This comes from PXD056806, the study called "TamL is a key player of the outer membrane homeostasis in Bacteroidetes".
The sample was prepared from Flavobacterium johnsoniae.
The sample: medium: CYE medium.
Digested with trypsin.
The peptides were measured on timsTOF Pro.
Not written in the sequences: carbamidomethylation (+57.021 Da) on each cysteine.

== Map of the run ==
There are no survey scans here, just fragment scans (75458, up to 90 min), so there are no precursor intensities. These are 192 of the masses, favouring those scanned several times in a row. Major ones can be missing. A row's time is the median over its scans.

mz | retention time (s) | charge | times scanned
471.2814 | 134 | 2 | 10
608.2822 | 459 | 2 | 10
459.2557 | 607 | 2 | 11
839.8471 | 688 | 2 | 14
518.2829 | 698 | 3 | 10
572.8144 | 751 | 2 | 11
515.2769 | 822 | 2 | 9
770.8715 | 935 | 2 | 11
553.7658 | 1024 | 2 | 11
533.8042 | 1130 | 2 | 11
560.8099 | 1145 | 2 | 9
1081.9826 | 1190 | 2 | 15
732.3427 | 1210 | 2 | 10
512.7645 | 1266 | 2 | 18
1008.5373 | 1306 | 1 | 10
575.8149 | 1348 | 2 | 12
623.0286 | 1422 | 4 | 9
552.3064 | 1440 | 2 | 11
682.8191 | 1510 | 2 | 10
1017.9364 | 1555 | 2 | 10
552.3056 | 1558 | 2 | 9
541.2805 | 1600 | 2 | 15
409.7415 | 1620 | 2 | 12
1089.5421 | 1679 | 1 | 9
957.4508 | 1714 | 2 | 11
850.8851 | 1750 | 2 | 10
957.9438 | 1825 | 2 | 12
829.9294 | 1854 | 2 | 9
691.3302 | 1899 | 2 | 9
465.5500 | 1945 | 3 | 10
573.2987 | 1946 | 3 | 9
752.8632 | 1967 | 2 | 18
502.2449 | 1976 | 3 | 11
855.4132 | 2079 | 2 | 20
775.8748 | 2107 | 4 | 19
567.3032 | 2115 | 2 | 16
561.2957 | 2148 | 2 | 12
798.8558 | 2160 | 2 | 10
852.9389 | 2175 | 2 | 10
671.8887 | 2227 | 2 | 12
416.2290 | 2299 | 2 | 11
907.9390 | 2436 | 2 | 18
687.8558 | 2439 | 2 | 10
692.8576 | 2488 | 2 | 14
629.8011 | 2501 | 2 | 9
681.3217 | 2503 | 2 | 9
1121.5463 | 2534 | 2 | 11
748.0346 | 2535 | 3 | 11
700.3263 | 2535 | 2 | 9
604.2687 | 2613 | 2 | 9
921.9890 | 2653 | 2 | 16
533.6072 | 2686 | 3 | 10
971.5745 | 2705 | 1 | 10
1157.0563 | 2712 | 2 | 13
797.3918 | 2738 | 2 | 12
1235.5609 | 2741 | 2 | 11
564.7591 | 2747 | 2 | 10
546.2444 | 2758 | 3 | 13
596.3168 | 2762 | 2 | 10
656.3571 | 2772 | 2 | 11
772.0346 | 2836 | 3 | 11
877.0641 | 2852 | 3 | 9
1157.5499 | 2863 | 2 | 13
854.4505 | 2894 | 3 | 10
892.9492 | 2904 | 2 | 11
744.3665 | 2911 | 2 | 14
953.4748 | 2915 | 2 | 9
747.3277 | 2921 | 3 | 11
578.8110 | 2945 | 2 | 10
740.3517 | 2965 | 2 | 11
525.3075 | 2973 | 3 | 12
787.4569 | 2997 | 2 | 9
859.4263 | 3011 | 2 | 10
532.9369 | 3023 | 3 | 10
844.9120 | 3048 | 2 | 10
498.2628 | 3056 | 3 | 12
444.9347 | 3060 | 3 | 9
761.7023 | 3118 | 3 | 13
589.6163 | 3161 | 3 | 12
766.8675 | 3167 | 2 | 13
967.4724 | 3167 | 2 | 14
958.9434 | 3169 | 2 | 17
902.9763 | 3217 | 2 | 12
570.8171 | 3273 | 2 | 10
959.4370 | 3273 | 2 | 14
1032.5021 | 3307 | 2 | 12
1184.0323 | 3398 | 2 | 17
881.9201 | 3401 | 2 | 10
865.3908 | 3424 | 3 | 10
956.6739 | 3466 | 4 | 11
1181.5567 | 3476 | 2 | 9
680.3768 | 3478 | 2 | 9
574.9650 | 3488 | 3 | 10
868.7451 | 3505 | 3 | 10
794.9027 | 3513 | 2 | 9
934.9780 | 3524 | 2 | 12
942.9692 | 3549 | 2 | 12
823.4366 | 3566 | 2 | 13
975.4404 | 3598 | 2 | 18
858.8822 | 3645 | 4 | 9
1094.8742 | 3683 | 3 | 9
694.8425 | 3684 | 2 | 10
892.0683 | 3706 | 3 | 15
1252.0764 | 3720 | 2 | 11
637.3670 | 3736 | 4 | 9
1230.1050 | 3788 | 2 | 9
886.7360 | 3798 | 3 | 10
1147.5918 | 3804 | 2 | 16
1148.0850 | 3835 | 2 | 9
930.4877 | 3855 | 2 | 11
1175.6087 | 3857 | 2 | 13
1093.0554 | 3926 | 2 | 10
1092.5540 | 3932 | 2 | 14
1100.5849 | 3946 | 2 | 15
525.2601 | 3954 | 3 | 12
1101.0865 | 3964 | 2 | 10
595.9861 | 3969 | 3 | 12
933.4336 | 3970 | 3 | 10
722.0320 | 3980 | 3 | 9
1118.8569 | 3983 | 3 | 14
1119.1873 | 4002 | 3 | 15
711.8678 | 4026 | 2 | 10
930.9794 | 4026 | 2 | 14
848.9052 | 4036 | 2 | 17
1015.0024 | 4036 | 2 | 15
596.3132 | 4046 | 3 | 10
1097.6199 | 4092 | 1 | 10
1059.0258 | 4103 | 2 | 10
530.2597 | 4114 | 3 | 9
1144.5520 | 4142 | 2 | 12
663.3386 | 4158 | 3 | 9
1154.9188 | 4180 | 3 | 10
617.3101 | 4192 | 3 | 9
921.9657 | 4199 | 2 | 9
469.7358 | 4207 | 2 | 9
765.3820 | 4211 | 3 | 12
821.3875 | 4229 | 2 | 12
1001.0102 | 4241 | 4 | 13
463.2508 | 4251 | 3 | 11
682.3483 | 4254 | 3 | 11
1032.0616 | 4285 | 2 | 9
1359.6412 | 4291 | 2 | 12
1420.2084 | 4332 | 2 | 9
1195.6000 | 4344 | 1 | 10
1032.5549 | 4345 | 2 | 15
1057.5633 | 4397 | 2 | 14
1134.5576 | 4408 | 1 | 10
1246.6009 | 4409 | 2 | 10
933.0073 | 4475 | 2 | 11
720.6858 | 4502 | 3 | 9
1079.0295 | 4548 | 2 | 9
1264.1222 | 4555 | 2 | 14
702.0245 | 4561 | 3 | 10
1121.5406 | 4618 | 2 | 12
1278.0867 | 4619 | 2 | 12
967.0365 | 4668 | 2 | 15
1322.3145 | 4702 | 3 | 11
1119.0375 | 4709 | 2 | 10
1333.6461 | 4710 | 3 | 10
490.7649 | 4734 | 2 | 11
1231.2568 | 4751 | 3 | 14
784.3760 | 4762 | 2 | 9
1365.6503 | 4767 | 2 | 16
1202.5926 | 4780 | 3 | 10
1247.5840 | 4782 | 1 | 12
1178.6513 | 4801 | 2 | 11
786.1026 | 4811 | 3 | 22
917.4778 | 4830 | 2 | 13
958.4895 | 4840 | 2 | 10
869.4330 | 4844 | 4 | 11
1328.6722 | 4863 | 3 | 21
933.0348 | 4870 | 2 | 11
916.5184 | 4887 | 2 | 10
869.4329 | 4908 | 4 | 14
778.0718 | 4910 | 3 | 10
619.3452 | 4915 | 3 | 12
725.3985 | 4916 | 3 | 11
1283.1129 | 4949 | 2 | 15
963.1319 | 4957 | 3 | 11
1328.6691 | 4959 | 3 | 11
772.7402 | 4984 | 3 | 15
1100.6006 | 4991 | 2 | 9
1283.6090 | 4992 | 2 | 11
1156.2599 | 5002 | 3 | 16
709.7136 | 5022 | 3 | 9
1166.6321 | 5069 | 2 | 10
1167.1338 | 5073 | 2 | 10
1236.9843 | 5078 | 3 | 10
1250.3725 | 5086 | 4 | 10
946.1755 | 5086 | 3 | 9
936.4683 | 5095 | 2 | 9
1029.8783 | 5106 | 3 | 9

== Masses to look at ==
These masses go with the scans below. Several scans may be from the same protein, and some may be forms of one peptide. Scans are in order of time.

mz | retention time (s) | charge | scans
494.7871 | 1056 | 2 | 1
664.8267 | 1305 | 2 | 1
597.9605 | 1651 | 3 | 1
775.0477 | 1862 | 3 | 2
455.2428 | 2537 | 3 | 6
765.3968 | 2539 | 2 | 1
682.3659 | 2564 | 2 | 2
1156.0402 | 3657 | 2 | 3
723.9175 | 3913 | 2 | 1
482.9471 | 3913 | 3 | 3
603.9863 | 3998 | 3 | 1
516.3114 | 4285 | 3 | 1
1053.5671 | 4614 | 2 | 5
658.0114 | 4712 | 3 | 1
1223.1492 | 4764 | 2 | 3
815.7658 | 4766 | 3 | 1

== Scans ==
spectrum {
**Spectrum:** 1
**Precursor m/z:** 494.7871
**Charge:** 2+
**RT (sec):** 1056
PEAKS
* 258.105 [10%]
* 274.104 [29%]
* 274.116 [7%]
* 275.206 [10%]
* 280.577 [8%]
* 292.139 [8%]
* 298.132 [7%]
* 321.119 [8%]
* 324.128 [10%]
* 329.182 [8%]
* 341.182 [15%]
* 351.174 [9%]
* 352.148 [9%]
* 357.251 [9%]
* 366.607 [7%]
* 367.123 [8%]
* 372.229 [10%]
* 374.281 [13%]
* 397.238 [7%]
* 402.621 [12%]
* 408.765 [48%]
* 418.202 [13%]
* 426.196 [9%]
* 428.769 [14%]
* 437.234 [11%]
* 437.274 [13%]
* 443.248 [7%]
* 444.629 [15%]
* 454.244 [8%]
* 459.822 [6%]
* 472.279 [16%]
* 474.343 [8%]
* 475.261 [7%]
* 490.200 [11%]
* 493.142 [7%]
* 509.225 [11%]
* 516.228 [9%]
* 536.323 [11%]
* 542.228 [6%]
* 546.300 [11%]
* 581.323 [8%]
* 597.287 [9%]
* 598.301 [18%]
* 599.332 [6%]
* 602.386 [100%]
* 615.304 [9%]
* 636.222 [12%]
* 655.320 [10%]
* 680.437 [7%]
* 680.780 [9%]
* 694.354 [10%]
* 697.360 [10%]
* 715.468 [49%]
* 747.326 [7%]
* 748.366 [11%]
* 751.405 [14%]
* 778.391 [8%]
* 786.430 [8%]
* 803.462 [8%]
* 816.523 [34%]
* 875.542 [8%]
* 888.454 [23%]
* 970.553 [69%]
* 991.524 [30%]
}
Marked peaks: 275.206 -> y2+ +KK; 374.281 -> y3+ +V; 602.386 -> y5+ +EV; 715.468 -> y6+ +I; 816.523 -> y7+ +T; 408.765 -> y7++; 437.274 -> y8++ +G; 274.104 -> b3+ +N[Deamidated]GT; 516.228 -> b5+ +IE; 615.304 -> b6+ +V; 357.251 -> y3-NH3+; 597.287 -> b6-H2O+; 443.248 -> int TIEV
Best candidate: N[Deamidated]GTIEVVKK
Posterior probability: 99%

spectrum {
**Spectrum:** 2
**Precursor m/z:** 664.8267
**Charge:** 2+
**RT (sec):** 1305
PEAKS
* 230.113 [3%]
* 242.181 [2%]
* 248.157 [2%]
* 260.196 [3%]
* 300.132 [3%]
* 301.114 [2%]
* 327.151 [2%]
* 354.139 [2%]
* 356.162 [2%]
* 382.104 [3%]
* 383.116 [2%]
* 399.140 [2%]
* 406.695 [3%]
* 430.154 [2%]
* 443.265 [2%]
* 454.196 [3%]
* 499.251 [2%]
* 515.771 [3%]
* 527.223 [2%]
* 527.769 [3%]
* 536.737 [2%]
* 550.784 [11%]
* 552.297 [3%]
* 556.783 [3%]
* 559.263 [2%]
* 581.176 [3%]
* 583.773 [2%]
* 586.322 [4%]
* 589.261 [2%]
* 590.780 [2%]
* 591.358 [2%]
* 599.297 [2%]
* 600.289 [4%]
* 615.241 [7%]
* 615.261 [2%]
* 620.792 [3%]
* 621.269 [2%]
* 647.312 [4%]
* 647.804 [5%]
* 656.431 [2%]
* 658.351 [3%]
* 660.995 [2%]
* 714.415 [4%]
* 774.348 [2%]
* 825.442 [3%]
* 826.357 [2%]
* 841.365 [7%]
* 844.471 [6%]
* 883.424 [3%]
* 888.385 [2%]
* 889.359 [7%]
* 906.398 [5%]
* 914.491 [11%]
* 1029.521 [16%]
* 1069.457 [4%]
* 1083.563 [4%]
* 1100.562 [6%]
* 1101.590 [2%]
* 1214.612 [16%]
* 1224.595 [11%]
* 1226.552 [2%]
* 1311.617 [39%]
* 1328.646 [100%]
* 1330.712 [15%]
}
Marked peaks: 260.196 -> y2+ +LK; 586.322 -> y4+ +YY; 714.415 -> y5+ +K; 914.491 -> y7+ +AE; 1029.521 -> y8+ +D; 1100.562 -> y9+ +A; 550.784 -> y9++; 1214.612 -> y10+ +N; 300.132 -> b3+ +NNA; 615.241 -> b6+ +DAE; 906.398 -> b8+ +KY; 1069.457 -> b9+ +Y; 825.442 -> y6-H2O+; 599.297 -> y10-NH3++; 888.385 -> b8-H2O+; 889.359 -> b8-NH3+; 1328.646 -> parent+; 301.114 -> int NAD
Best candidate: NNADAEKYYLK
Posterior probability: 99%

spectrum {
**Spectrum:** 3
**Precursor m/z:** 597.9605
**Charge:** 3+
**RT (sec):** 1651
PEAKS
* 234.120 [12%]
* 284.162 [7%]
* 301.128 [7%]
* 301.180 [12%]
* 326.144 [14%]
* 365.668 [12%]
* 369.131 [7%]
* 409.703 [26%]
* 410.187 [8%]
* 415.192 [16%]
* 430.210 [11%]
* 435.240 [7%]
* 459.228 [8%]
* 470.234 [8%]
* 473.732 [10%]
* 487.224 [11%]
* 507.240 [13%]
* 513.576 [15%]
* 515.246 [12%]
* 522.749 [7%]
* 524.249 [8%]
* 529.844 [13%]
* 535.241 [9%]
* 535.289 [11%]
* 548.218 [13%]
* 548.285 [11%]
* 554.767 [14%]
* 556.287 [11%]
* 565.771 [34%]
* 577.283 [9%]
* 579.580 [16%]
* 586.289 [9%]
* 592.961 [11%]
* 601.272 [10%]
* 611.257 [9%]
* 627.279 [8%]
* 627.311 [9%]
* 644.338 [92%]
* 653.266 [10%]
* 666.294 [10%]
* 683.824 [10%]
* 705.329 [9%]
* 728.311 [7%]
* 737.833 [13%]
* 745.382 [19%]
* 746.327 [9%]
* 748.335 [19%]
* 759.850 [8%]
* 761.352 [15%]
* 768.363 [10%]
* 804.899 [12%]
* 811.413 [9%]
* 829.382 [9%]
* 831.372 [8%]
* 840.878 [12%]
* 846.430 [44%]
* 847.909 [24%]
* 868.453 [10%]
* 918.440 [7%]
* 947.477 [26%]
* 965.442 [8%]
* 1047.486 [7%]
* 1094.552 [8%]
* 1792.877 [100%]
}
Marked peaks: 644.338 -> y6+; 745.382 -> y7+ +T; 846.430 -> y8+ +T; 947.477 -> y9+ +T; 1094.552 -> y10+ +F; 847.909 -> y15++; 284.162 -> b3+ +PSV; 473.732 -> b8++; 1047.486 -> b9+ +T; 524.249 -> b9++; 627.311 -> y6-NH3+; 515.246 -> b9-H2O++; 565.771 -> b10-H2O++; 326.144 -> int PNN
Best candidate: PSVYHNFTTTPNNTAK
Posterior probability: 90%

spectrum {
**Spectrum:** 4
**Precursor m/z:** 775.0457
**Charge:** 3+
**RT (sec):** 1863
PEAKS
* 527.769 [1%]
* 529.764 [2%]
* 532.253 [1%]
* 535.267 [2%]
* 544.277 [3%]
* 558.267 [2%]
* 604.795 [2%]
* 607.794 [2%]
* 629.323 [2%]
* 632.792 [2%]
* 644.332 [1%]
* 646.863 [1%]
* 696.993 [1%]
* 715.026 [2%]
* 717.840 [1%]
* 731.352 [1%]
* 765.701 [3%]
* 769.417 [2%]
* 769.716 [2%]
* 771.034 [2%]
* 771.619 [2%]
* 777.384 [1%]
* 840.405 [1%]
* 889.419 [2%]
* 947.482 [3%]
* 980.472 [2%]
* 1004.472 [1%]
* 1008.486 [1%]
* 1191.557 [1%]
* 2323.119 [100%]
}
Marked peaks: 644.332 -> y6+; 947.482 -> y9+ +TTT; 604.795 -> y11++ +NF; 532.253 -> b5+; 629.323 -> b6+ +P; 558.267 -> b10++; 840.405 -> b15++; 1191.557 -> y11-NH3+; 2323.119 -> parent+
Best candidate: FNGGRPSVYHNFTTTPNNTAK
Posterior probability: 90%

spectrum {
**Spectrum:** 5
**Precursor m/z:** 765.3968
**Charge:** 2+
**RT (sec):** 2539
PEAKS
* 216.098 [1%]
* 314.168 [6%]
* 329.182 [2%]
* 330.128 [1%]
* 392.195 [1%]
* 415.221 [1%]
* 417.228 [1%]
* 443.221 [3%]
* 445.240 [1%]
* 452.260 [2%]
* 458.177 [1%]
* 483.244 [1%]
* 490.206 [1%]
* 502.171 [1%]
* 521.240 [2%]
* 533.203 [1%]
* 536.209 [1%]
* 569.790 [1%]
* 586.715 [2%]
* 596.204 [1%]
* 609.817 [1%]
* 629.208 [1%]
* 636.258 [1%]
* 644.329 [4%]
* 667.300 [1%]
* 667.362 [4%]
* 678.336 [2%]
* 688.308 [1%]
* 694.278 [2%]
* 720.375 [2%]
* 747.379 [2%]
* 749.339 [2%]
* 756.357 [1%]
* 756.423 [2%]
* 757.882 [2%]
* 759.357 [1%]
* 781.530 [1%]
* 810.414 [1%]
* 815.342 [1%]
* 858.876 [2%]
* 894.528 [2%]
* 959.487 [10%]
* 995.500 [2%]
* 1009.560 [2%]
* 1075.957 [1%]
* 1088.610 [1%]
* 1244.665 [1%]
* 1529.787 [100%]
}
Marked peaks: 392.195 -> y3+ +MNK; 521.240 -> y4+ +E; 636.258 -> y5+ +D; 749.339 -> y6+ +I; 959.487 -> y8+ +PI; 644.329 -> y11++ +AEK; 314.168 -> b3+ +LEA; 443.221 -> b4+ +E; 894.528 -> b8+; 1009.560 -> b9+ +D; 1529.787 -> parent+
Best candidate: LEAEKPIIDEMNK
Posterior probability: 99%

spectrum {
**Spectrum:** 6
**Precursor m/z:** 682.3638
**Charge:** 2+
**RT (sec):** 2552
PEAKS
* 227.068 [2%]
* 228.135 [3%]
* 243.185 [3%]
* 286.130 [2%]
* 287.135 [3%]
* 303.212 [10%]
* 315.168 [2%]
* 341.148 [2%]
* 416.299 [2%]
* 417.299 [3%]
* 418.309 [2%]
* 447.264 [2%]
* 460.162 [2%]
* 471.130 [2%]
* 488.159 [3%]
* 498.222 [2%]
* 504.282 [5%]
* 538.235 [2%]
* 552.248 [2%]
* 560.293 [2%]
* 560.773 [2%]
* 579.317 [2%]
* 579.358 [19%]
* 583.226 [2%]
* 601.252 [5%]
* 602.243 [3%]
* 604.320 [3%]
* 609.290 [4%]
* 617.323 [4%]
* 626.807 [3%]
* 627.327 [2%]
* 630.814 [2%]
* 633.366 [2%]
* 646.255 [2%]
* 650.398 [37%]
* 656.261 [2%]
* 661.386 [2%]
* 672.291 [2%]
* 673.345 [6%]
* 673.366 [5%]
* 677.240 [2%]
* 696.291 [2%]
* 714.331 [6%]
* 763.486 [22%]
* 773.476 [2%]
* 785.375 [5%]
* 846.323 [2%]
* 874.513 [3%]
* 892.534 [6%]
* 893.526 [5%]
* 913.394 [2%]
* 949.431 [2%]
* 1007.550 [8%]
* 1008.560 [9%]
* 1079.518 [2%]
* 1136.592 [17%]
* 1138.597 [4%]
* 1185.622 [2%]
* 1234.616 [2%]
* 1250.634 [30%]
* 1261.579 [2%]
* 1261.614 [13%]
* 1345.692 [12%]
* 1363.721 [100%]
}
Marked peaks: 303.212 -> y2+ +KR; 416.299 -> y3+ +L; 579.358 -> y4+ +Y; 650.398 -> y5+ +A; 763.486 -> y6+ +I; 892.534 -> y7+ +E; 1007.550 -> y8+ +D; 504.282 -> y8++; 1136.592 -> y9+ +E; 1250.634 -> y10+ +N; 228.135 -> b2+ +IN; 601.252 -> b5+ +EDE; 714.331 -> b6+ +I; 785.375 -> b7+ +A; 633.366 -> y5-NH3+; 874.513 -> y7-H2O+; 560.293 -> y9-NH3++; 583.226 -> b5-H2O+; 673.366 -> parent-H2O++; 1363.721 -> parent+; 1008.560 -> y8+ 13C
Best candidate: INEDEIAYLKR
Posterior probability: 99%

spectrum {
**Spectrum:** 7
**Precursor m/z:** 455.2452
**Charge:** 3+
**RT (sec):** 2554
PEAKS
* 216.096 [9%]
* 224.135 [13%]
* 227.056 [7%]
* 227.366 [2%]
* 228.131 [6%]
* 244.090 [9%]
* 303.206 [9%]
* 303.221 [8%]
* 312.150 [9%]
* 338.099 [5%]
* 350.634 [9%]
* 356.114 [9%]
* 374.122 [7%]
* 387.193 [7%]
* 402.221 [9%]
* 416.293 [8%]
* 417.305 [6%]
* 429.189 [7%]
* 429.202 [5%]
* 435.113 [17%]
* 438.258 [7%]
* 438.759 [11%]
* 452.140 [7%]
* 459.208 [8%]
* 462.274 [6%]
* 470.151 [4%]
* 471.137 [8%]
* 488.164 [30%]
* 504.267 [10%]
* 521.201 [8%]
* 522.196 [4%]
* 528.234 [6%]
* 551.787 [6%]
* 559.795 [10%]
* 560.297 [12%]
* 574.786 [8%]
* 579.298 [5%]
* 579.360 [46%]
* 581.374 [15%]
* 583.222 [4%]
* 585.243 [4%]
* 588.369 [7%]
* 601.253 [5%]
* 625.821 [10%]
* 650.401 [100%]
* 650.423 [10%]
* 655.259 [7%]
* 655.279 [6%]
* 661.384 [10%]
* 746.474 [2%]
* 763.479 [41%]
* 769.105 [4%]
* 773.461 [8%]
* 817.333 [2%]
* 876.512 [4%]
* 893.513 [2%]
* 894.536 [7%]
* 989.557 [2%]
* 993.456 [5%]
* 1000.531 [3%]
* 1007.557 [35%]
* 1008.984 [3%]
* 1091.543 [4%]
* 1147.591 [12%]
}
The same neutral mass as scan 6, in a different charge state and at about the same time. Shared peaks include scan 6's b2+, b5+, y3+, y4+, y5+, y6+ and y8+.
Marked peaks: 416.293 -> y3+ +LKR; 579.360 -> y4+ +Y; 650.401 -> y5+ +A; 763.479 -> y6+ +I; 1007.557 -> y8+ +DE; 625.821 -> y10++ +NE; 228.131 -> b2+ +IN; 601.253 -> b5+ +EDE; 438.258 -> y7-NH3++; 989.557 -> y8-H2O+; 559.795 -> y9-H2O++; 560.297 -> y9-NH3++; 216.096 -> int NE-CO; 244.090 -> int NE; 488.164 -> int NEDE
Best candidate: INEDEIAYLKR
Posterior probability: 99%

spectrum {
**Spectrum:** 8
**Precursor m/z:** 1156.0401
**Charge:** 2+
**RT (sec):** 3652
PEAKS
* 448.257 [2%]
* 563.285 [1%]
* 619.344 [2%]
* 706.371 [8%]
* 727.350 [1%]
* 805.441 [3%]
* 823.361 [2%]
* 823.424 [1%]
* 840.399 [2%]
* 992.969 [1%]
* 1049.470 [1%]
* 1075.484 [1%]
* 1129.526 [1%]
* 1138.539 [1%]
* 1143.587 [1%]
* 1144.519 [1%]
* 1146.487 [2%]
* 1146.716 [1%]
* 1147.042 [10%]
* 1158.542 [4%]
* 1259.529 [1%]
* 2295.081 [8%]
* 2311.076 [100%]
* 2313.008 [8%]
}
Marked peaks: 619.344 -> y7+; 706.371 -> y8+ +S; 805.441 -> y9+ +V; 563.285 -> b5+; 840.399 -> b7+ +YN; 727.350 -> y15-H2O++; 823.361 -> b7-NH3+; 1147.042 -> parent-H2O++; 2311.076 -> parent+
Best candidate: LTNFSYNSTDDTFVSTGTGGVK
Posterior probability: 60%

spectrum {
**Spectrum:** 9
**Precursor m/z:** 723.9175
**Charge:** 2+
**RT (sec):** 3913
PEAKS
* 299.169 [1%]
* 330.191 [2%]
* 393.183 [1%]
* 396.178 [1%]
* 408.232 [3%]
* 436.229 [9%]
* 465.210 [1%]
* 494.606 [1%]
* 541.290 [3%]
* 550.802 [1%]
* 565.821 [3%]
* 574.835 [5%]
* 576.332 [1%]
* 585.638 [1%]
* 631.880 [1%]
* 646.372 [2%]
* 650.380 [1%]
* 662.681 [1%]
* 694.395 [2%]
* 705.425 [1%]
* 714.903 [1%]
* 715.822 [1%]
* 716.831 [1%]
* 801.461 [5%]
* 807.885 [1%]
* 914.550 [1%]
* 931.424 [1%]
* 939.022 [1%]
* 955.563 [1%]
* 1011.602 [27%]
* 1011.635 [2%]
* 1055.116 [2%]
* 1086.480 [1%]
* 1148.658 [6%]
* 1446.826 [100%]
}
Marked peaks: 801.461 -> y7+; 914.550 -> y8+ +L; 1011.602 -> y9+ +P; 1148.658 -> y10+ +H; 574.835 -> y10++; 299.169 -> b3+ +ANI; 436.229 -> b4+ +H; 646.372 -> b6+ +PL; 955.563 -> b9+ +PVL; 565.821 -> y10-H2O++; 408.232 -> a4+; 714.903 -> parent-H2O++; 1446.826 -> parent+
Best candidate: ANIHPLPVLVSMR
Posterior probability: 90%

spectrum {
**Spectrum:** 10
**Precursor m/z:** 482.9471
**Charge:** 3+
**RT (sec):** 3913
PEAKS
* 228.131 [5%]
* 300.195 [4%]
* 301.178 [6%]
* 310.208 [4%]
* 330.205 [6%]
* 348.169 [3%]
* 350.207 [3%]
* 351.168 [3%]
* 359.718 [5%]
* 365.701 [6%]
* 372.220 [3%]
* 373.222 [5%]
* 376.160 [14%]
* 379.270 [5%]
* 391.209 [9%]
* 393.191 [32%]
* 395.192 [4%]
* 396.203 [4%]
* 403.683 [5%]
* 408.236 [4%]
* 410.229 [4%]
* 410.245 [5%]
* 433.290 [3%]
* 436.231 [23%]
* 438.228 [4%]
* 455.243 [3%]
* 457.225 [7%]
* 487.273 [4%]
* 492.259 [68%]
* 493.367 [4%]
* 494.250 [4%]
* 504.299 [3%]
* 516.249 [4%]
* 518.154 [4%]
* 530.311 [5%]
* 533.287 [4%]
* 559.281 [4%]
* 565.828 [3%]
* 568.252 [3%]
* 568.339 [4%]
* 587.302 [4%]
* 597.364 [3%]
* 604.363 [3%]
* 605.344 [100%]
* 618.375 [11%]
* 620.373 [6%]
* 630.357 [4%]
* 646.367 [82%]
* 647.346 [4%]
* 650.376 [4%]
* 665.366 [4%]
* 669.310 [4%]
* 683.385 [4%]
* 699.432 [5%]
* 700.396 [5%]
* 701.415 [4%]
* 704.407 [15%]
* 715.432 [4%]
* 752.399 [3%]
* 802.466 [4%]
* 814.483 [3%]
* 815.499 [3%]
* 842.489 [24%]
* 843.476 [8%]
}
Marked peaks: 393.191 -> y3+ +SMR; 492.259 -> y4+ +V; 605.344 -> y5+ +L; 704.407 -> y6+ +V; 436.231 -> b4+; 533.287 -> b5+ +P; 646.367 -> b6+ +L; 842.489 -> b8+ +PV; 565.828 -> y10-H2O++; 408.236 -> a4+; 618.375 -> a6+; 300.195 -> int LVS
Best candidate: ANIHPLPVLVSMR
Posterior probability: 99%

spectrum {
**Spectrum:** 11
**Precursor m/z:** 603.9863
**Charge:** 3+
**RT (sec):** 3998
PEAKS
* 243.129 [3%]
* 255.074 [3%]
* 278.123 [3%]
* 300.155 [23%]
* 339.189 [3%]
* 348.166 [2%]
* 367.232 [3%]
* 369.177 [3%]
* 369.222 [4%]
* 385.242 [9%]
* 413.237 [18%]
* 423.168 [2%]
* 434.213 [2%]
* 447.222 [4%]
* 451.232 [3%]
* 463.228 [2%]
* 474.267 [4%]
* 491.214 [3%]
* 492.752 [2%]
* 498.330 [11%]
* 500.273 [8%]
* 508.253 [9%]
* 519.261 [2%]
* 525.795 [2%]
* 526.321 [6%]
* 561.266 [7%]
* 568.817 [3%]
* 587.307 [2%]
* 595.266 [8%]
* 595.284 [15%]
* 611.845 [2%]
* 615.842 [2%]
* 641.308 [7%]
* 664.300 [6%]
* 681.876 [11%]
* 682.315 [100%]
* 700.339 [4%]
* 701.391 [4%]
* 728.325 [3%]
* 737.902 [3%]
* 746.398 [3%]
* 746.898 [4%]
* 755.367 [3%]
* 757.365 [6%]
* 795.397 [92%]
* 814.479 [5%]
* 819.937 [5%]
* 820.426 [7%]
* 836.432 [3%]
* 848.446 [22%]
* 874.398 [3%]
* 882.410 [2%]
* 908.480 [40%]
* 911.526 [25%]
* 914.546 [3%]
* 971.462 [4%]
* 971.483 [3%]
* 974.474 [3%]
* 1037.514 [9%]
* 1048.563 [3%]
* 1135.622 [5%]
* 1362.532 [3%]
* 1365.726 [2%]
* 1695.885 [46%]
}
Marked peaks: 474.267 -> y4+; 701.391 -> y6+ +LN; 814.479 -> y7+ +L; 911.526 -> y8+ +P; 1135.622 -> y10+ +SH; 681.876 -> y12++ +NL; 746.398 -> y13++ +E; 819.937 -> y14++ +F; 1695.885 -> y15+ +G; 848.446 -> y15++; 447.222 -> b4+; 561.266 -> b5+ +N; 615.842 -> y11-H2O++; 300.155 -> int PTT; 746.898 -> y13++ 13C
Best candidate: IGFENLSHPLLNPTTR as its M+1 isotope
Posterior probability: 85%

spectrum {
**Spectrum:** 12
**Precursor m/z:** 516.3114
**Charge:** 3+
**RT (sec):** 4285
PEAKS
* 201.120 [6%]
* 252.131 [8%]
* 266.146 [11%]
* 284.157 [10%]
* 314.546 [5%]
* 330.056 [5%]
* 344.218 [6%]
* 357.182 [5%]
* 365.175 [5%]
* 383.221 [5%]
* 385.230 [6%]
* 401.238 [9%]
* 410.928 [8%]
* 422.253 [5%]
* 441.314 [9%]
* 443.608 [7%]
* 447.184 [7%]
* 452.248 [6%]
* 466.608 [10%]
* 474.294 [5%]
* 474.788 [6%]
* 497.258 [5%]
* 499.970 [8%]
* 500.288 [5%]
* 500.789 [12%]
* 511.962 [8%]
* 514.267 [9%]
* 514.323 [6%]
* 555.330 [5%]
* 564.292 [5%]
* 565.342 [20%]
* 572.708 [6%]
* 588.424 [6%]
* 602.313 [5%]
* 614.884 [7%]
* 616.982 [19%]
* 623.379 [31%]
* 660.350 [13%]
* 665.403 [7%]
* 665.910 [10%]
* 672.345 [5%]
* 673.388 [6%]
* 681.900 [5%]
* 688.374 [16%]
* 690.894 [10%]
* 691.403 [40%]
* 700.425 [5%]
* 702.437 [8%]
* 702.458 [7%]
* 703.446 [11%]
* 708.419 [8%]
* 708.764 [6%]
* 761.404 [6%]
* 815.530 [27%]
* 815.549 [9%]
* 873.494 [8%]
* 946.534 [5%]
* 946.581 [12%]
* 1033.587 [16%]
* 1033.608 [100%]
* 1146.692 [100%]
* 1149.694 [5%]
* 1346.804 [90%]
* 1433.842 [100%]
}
Marked peaks: 702.458 -> y6+; 815.530 -> y7+ +I; 946.581 -> y8+ +M; 1033.608 -> y9+ +S; 1146.692 -> y10+ +I; 623.379 -> y11++ +V; 1346.804 -> y12+ +T; 1433.842 -> y13+ +S; 201.120 -> b2+ +LS; 401.238 -> b4+ +TV; 514.323 -> b5+ +I; 441.314 -> y4-H2O+; 565.342 -> y10-NH3++; 665.403 -> y12-NH3++; 708.419 -> y13-H2O++; 284.157 -> b3-H2O+; 383.221 -> b4-H2O+; 665.910 -> y12-NH3++ 13C
Best candidate: LSTVISMIDKLAKK
Posterior probability: 99%

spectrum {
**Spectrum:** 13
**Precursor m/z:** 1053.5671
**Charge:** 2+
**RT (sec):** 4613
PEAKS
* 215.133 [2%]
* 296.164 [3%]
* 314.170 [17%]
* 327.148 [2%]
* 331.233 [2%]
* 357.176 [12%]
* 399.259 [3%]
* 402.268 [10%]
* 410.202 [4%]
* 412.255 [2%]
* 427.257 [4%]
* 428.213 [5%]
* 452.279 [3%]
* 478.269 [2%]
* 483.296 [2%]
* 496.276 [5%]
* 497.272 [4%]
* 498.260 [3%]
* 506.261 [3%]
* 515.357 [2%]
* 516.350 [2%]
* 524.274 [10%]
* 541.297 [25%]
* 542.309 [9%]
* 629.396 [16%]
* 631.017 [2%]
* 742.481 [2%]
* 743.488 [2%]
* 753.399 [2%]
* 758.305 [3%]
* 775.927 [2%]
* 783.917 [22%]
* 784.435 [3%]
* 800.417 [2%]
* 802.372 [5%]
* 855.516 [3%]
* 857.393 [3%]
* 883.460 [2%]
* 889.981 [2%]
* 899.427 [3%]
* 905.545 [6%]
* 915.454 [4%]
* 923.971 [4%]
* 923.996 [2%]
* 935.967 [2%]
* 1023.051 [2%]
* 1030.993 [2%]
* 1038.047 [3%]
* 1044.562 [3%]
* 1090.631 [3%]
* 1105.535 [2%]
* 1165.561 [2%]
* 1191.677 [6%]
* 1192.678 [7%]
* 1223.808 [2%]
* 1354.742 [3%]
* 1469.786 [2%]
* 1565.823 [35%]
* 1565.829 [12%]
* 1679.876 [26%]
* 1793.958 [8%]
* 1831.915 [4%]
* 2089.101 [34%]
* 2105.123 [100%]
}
Marked peaks: 331.233 -> y3+ +ALK; 402.268 -> y4+ +A; 515.357 -> y5+ +L; 629.396 -> y6+ +N; 742.481 -> y7+ +L; 905.545 -> y8+ +Y; 1090.631 -> y10+ +NA; 1191.677 -> y11+ +T; 1354.742 -> y12+ +Y; 1565.829 -> y14+ +PN; 1679.876 -> y15+ +N; 314.170 -> b3+ +AIE; 427.257 -> b4+ +I; 541.297 -> b5+ +N; 915.454 -> b8+ +PNY; 296.164 -> b3-H2O+; 524.274 -> b5-NH3+; 399.259 -> a4+; 1044.562 -> parent-H2O++; 357.176 -> int EIN; 412.255 -> int LNLA; 1192.678 -> y11+ 13C
Best candidate: AIEINPNYTNAYLNLAALK
Posterior probability: 99%

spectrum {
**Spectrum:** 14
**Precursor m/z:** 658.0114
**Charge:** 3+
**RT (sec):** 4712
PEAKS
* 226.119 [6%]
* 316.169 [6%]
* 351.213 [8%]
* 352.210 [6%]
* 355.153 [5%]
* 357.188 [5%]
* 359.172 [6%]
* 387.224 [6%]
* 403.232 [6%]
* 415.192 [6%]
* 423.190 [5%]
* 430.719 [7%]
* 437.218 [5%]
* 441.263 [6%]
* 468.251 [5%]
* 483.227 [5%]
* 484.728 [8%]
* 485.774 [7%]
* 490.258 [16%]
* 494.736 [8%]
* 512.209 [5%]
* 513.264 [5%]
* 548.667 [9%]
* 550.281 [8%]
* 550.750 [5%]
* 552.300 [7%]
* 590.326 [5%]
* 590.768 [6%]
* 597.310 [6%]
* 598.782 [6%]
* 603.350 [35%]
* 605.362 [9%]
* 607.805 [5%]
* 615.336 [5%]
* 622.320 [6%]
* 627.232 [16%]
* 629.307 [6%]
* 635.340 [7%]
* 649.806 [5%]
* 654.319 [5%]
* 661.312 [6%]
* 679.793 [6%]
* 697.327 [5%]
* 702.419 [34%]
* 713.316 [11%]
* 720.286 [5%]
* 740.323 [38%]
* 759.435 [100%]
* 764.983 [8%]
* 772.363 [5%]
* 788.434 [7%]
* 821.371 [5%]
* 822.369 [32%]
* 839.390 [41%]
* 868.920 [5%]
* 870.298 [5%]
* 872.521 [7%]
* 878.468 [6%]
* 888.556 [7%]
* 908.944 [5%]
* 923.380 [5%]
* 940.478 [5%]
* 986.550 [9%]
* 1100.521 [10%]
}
Marked peaks: 403.232 -> y4+; 490.258 -> y5+ +S; 603.350 -> y6+ +L; 702.419 -> y7+ +V; 759.435 -> y8+ +G; 872.521 -> y9+ +L; 986.550 -> y10+ +N; 512.209 -> b5+; 627.232 -> b6+ +D; 740.323 -> b7+ +L; 839.390 -> b8+ +V; 1100.521 -> b10+ +FN; 821.371 -> b8-H2O+; 822.369 -> b8-NH3+
Best candidate: DPNNADLVFNLGVLSANAK
Posterior probability: 99%

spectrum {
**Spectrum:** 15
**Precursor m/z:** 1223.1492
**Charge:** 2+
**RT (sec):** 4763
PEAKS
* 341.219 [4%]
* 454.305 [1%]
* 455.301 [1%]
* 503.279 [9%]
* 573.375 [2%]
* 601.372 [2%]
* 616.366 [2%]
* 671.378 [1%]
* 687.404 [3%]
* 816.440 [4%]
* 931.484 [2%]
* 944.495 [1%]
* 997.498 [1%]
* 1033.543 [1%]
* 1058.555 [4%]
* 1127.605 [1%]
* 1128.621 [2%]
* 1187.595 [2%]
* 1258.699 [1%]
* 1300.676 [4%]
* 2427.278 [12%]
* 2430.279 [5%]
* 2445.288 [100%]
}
Marked peaks: 503.279 -> y4+; 616.366 -> y5+ +I; 687.404 -> y6+ +A; 816.440 -> y7+ +E; 944.495 -> y8+ +Q; 1058.555 -> y9+ +N; 1187.595 -> y10+ +E; 1300.676 -> y11+ +L; 341.219 -> b3+ +LLN; 454.305 -> b4+ +L; 601.372 -> b5+ +F; 931.484 -> b8+ +SNE; 1258.699 -> b11+ +TIL; 671.378 -> b6-NH3+; 1127.605 -> b10-H2O+; 573.375 -> a5+; 2445.288 -> parent+
Best candidate: LLNLFSNETILENQEAINELK
Posterior probability: 99%

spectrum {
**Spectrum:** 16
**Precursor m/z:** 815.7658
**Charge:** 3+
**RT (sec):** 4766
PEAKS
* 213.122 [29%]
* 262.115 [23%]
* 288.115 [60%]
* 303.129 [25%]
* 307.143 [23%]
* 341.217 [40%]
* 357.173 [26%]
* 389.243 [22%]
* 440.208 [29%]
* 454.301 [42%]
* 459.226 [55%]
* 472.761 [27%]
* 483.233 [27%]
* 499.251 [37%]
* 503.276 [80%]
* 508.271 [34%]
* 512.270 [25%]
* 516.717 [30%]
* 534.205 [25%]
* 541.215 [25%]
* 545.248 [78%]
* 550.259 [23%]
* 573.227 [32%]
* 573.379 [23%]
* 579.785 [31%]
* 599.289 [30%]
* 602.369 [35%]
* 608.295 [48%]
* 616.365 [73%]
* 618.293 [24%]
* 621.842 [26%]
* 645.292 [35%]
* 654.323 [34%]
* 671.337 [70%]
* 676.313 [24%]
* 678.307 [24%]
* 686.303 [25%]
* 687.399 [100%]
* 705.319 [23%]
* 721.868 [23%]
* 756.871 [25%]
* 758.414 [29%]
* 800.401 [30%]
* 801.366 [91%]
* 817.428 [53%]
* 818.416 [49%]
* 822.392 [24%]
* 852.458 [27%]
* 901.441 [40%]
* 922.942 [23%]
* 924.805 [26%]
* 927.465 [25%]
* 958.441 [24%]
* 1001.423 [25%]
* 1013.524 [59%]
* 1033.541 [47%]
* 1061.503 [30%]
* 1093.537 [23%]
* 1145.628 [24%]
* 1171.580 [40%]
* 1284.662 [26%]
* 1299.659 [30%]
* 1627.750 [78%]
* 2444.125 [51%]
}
Same neutral mass as scan 15, at another charge and at about the same time. Shared peaks include that scan's b3+, b4+, y4+, y5+ and y6+.
Marked peaks: 389.243 -> y3+ +ELK; 503.276 -> y4+ +N; 616.365 -> y5+ +I; 687.399 -> y6+ +A; 472.761 -> y8++ +QE; 341.217 -> b3+ +LLN; 454.301 -> b4+ +L; 1145.628 -> b10+; 927.465 -> y8-NH3+
Best candidate: LLNLFSNETILENQEAINELK
Posterior probability: 90%

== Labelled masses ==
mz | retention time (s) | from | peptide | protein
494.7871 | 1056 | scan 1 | N[Deamidated]GTIEVVKK | DNA mismatch repair protein MutS domain protein (A5FGE2)
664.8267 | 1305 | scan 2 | NNADAEKYYLK | Tetratricopeptide TPR_2 repeat protein (A5FGQ1)
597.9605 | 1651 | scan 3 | PSVYHNFTTTPNNTAK | Hypothetical lipoprotein (A5FFW4)
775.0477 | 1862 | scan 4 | FNGGRPSVYHNFTTTPNNTAK | Hypothetical lipoprotein (A5FFW4)
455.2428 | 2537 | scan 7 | INEDEIAYLKR | DNA mismatch repair protein MutS domain protein (A5FGE2)
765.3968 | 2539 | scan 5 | LEAEKPIIDEMNK | Tetratricopeptide TPR_2 repeat protein (A5FGQ1)
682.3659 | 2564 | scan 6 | INEDEIAYLKR | DNA mismatch repair protein MutS domain protein (A5FGE2)
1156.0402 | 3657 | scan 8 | LTNFSYNSTDDTFVSTGTGGVK (uncertain) | Hypothetical lipoprotein (A5FFW4), if the peptide is right
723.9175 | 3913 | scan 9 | ANIHPLPVLVSMR | DNA mismatch repair protein MutS domain protein (A5FGE2)
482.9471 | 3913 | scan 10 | ANIHPLPVLVSMR | DNA mismatch repair protein MutS domain protein (A5FGE2)
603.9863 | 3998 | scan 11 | IGFENLSHPLLNPTTR as its M+1 isotope | DNA mismatch repair protein MutS domain protein (A5FGE2)
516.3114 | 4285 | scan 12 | LSTVISMIDKLAKK | rpsT
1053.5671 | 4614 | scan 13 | AIEINPNYTNAYLNLAALK | Tetratricopeptide TPR_2 repeat protein (A5FGQ1)
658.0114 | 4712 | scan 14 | DPNNADLVFNLGVLSANAK | Tetratricopeptide TPR_2 repeat protein (A5FGQ1)
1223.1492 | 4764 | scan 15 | LLNLFSNETILENQEAINELK | DNA mismatch repair protein MutS domain protein (A5FGE2)
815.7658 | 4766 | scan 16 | LLNLFSNETILENQEAINELK | DNA mismatch repair protein MutS domain protein (A5FGE2)

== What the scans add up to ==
- Scans 1, 6, 7, 9, 10, 11, 15 and 16: 5 peptides of DNA mismatch repair protein MutS domain protein (Fjoh_2709, A5FGE2). These scans cover residues 85-95, 145-165, 390-405, 453-465 and 514-522 of its 590 residues.
- Scans 2, 5, 13 and 14: 4 peptides of Tetratricopeptide TPR_2 repeat protein (Fjoh_2585, A5FGQ1). These scans cover residues 295-356 of its 424 residues.
- Scans 3 and 4: 2 peptides of Hypothetical lipoprotein (Fjoh_2891, A5FFW4). These scans cover residues 360-380 of its 447 residues. Scan 8 may belong here too.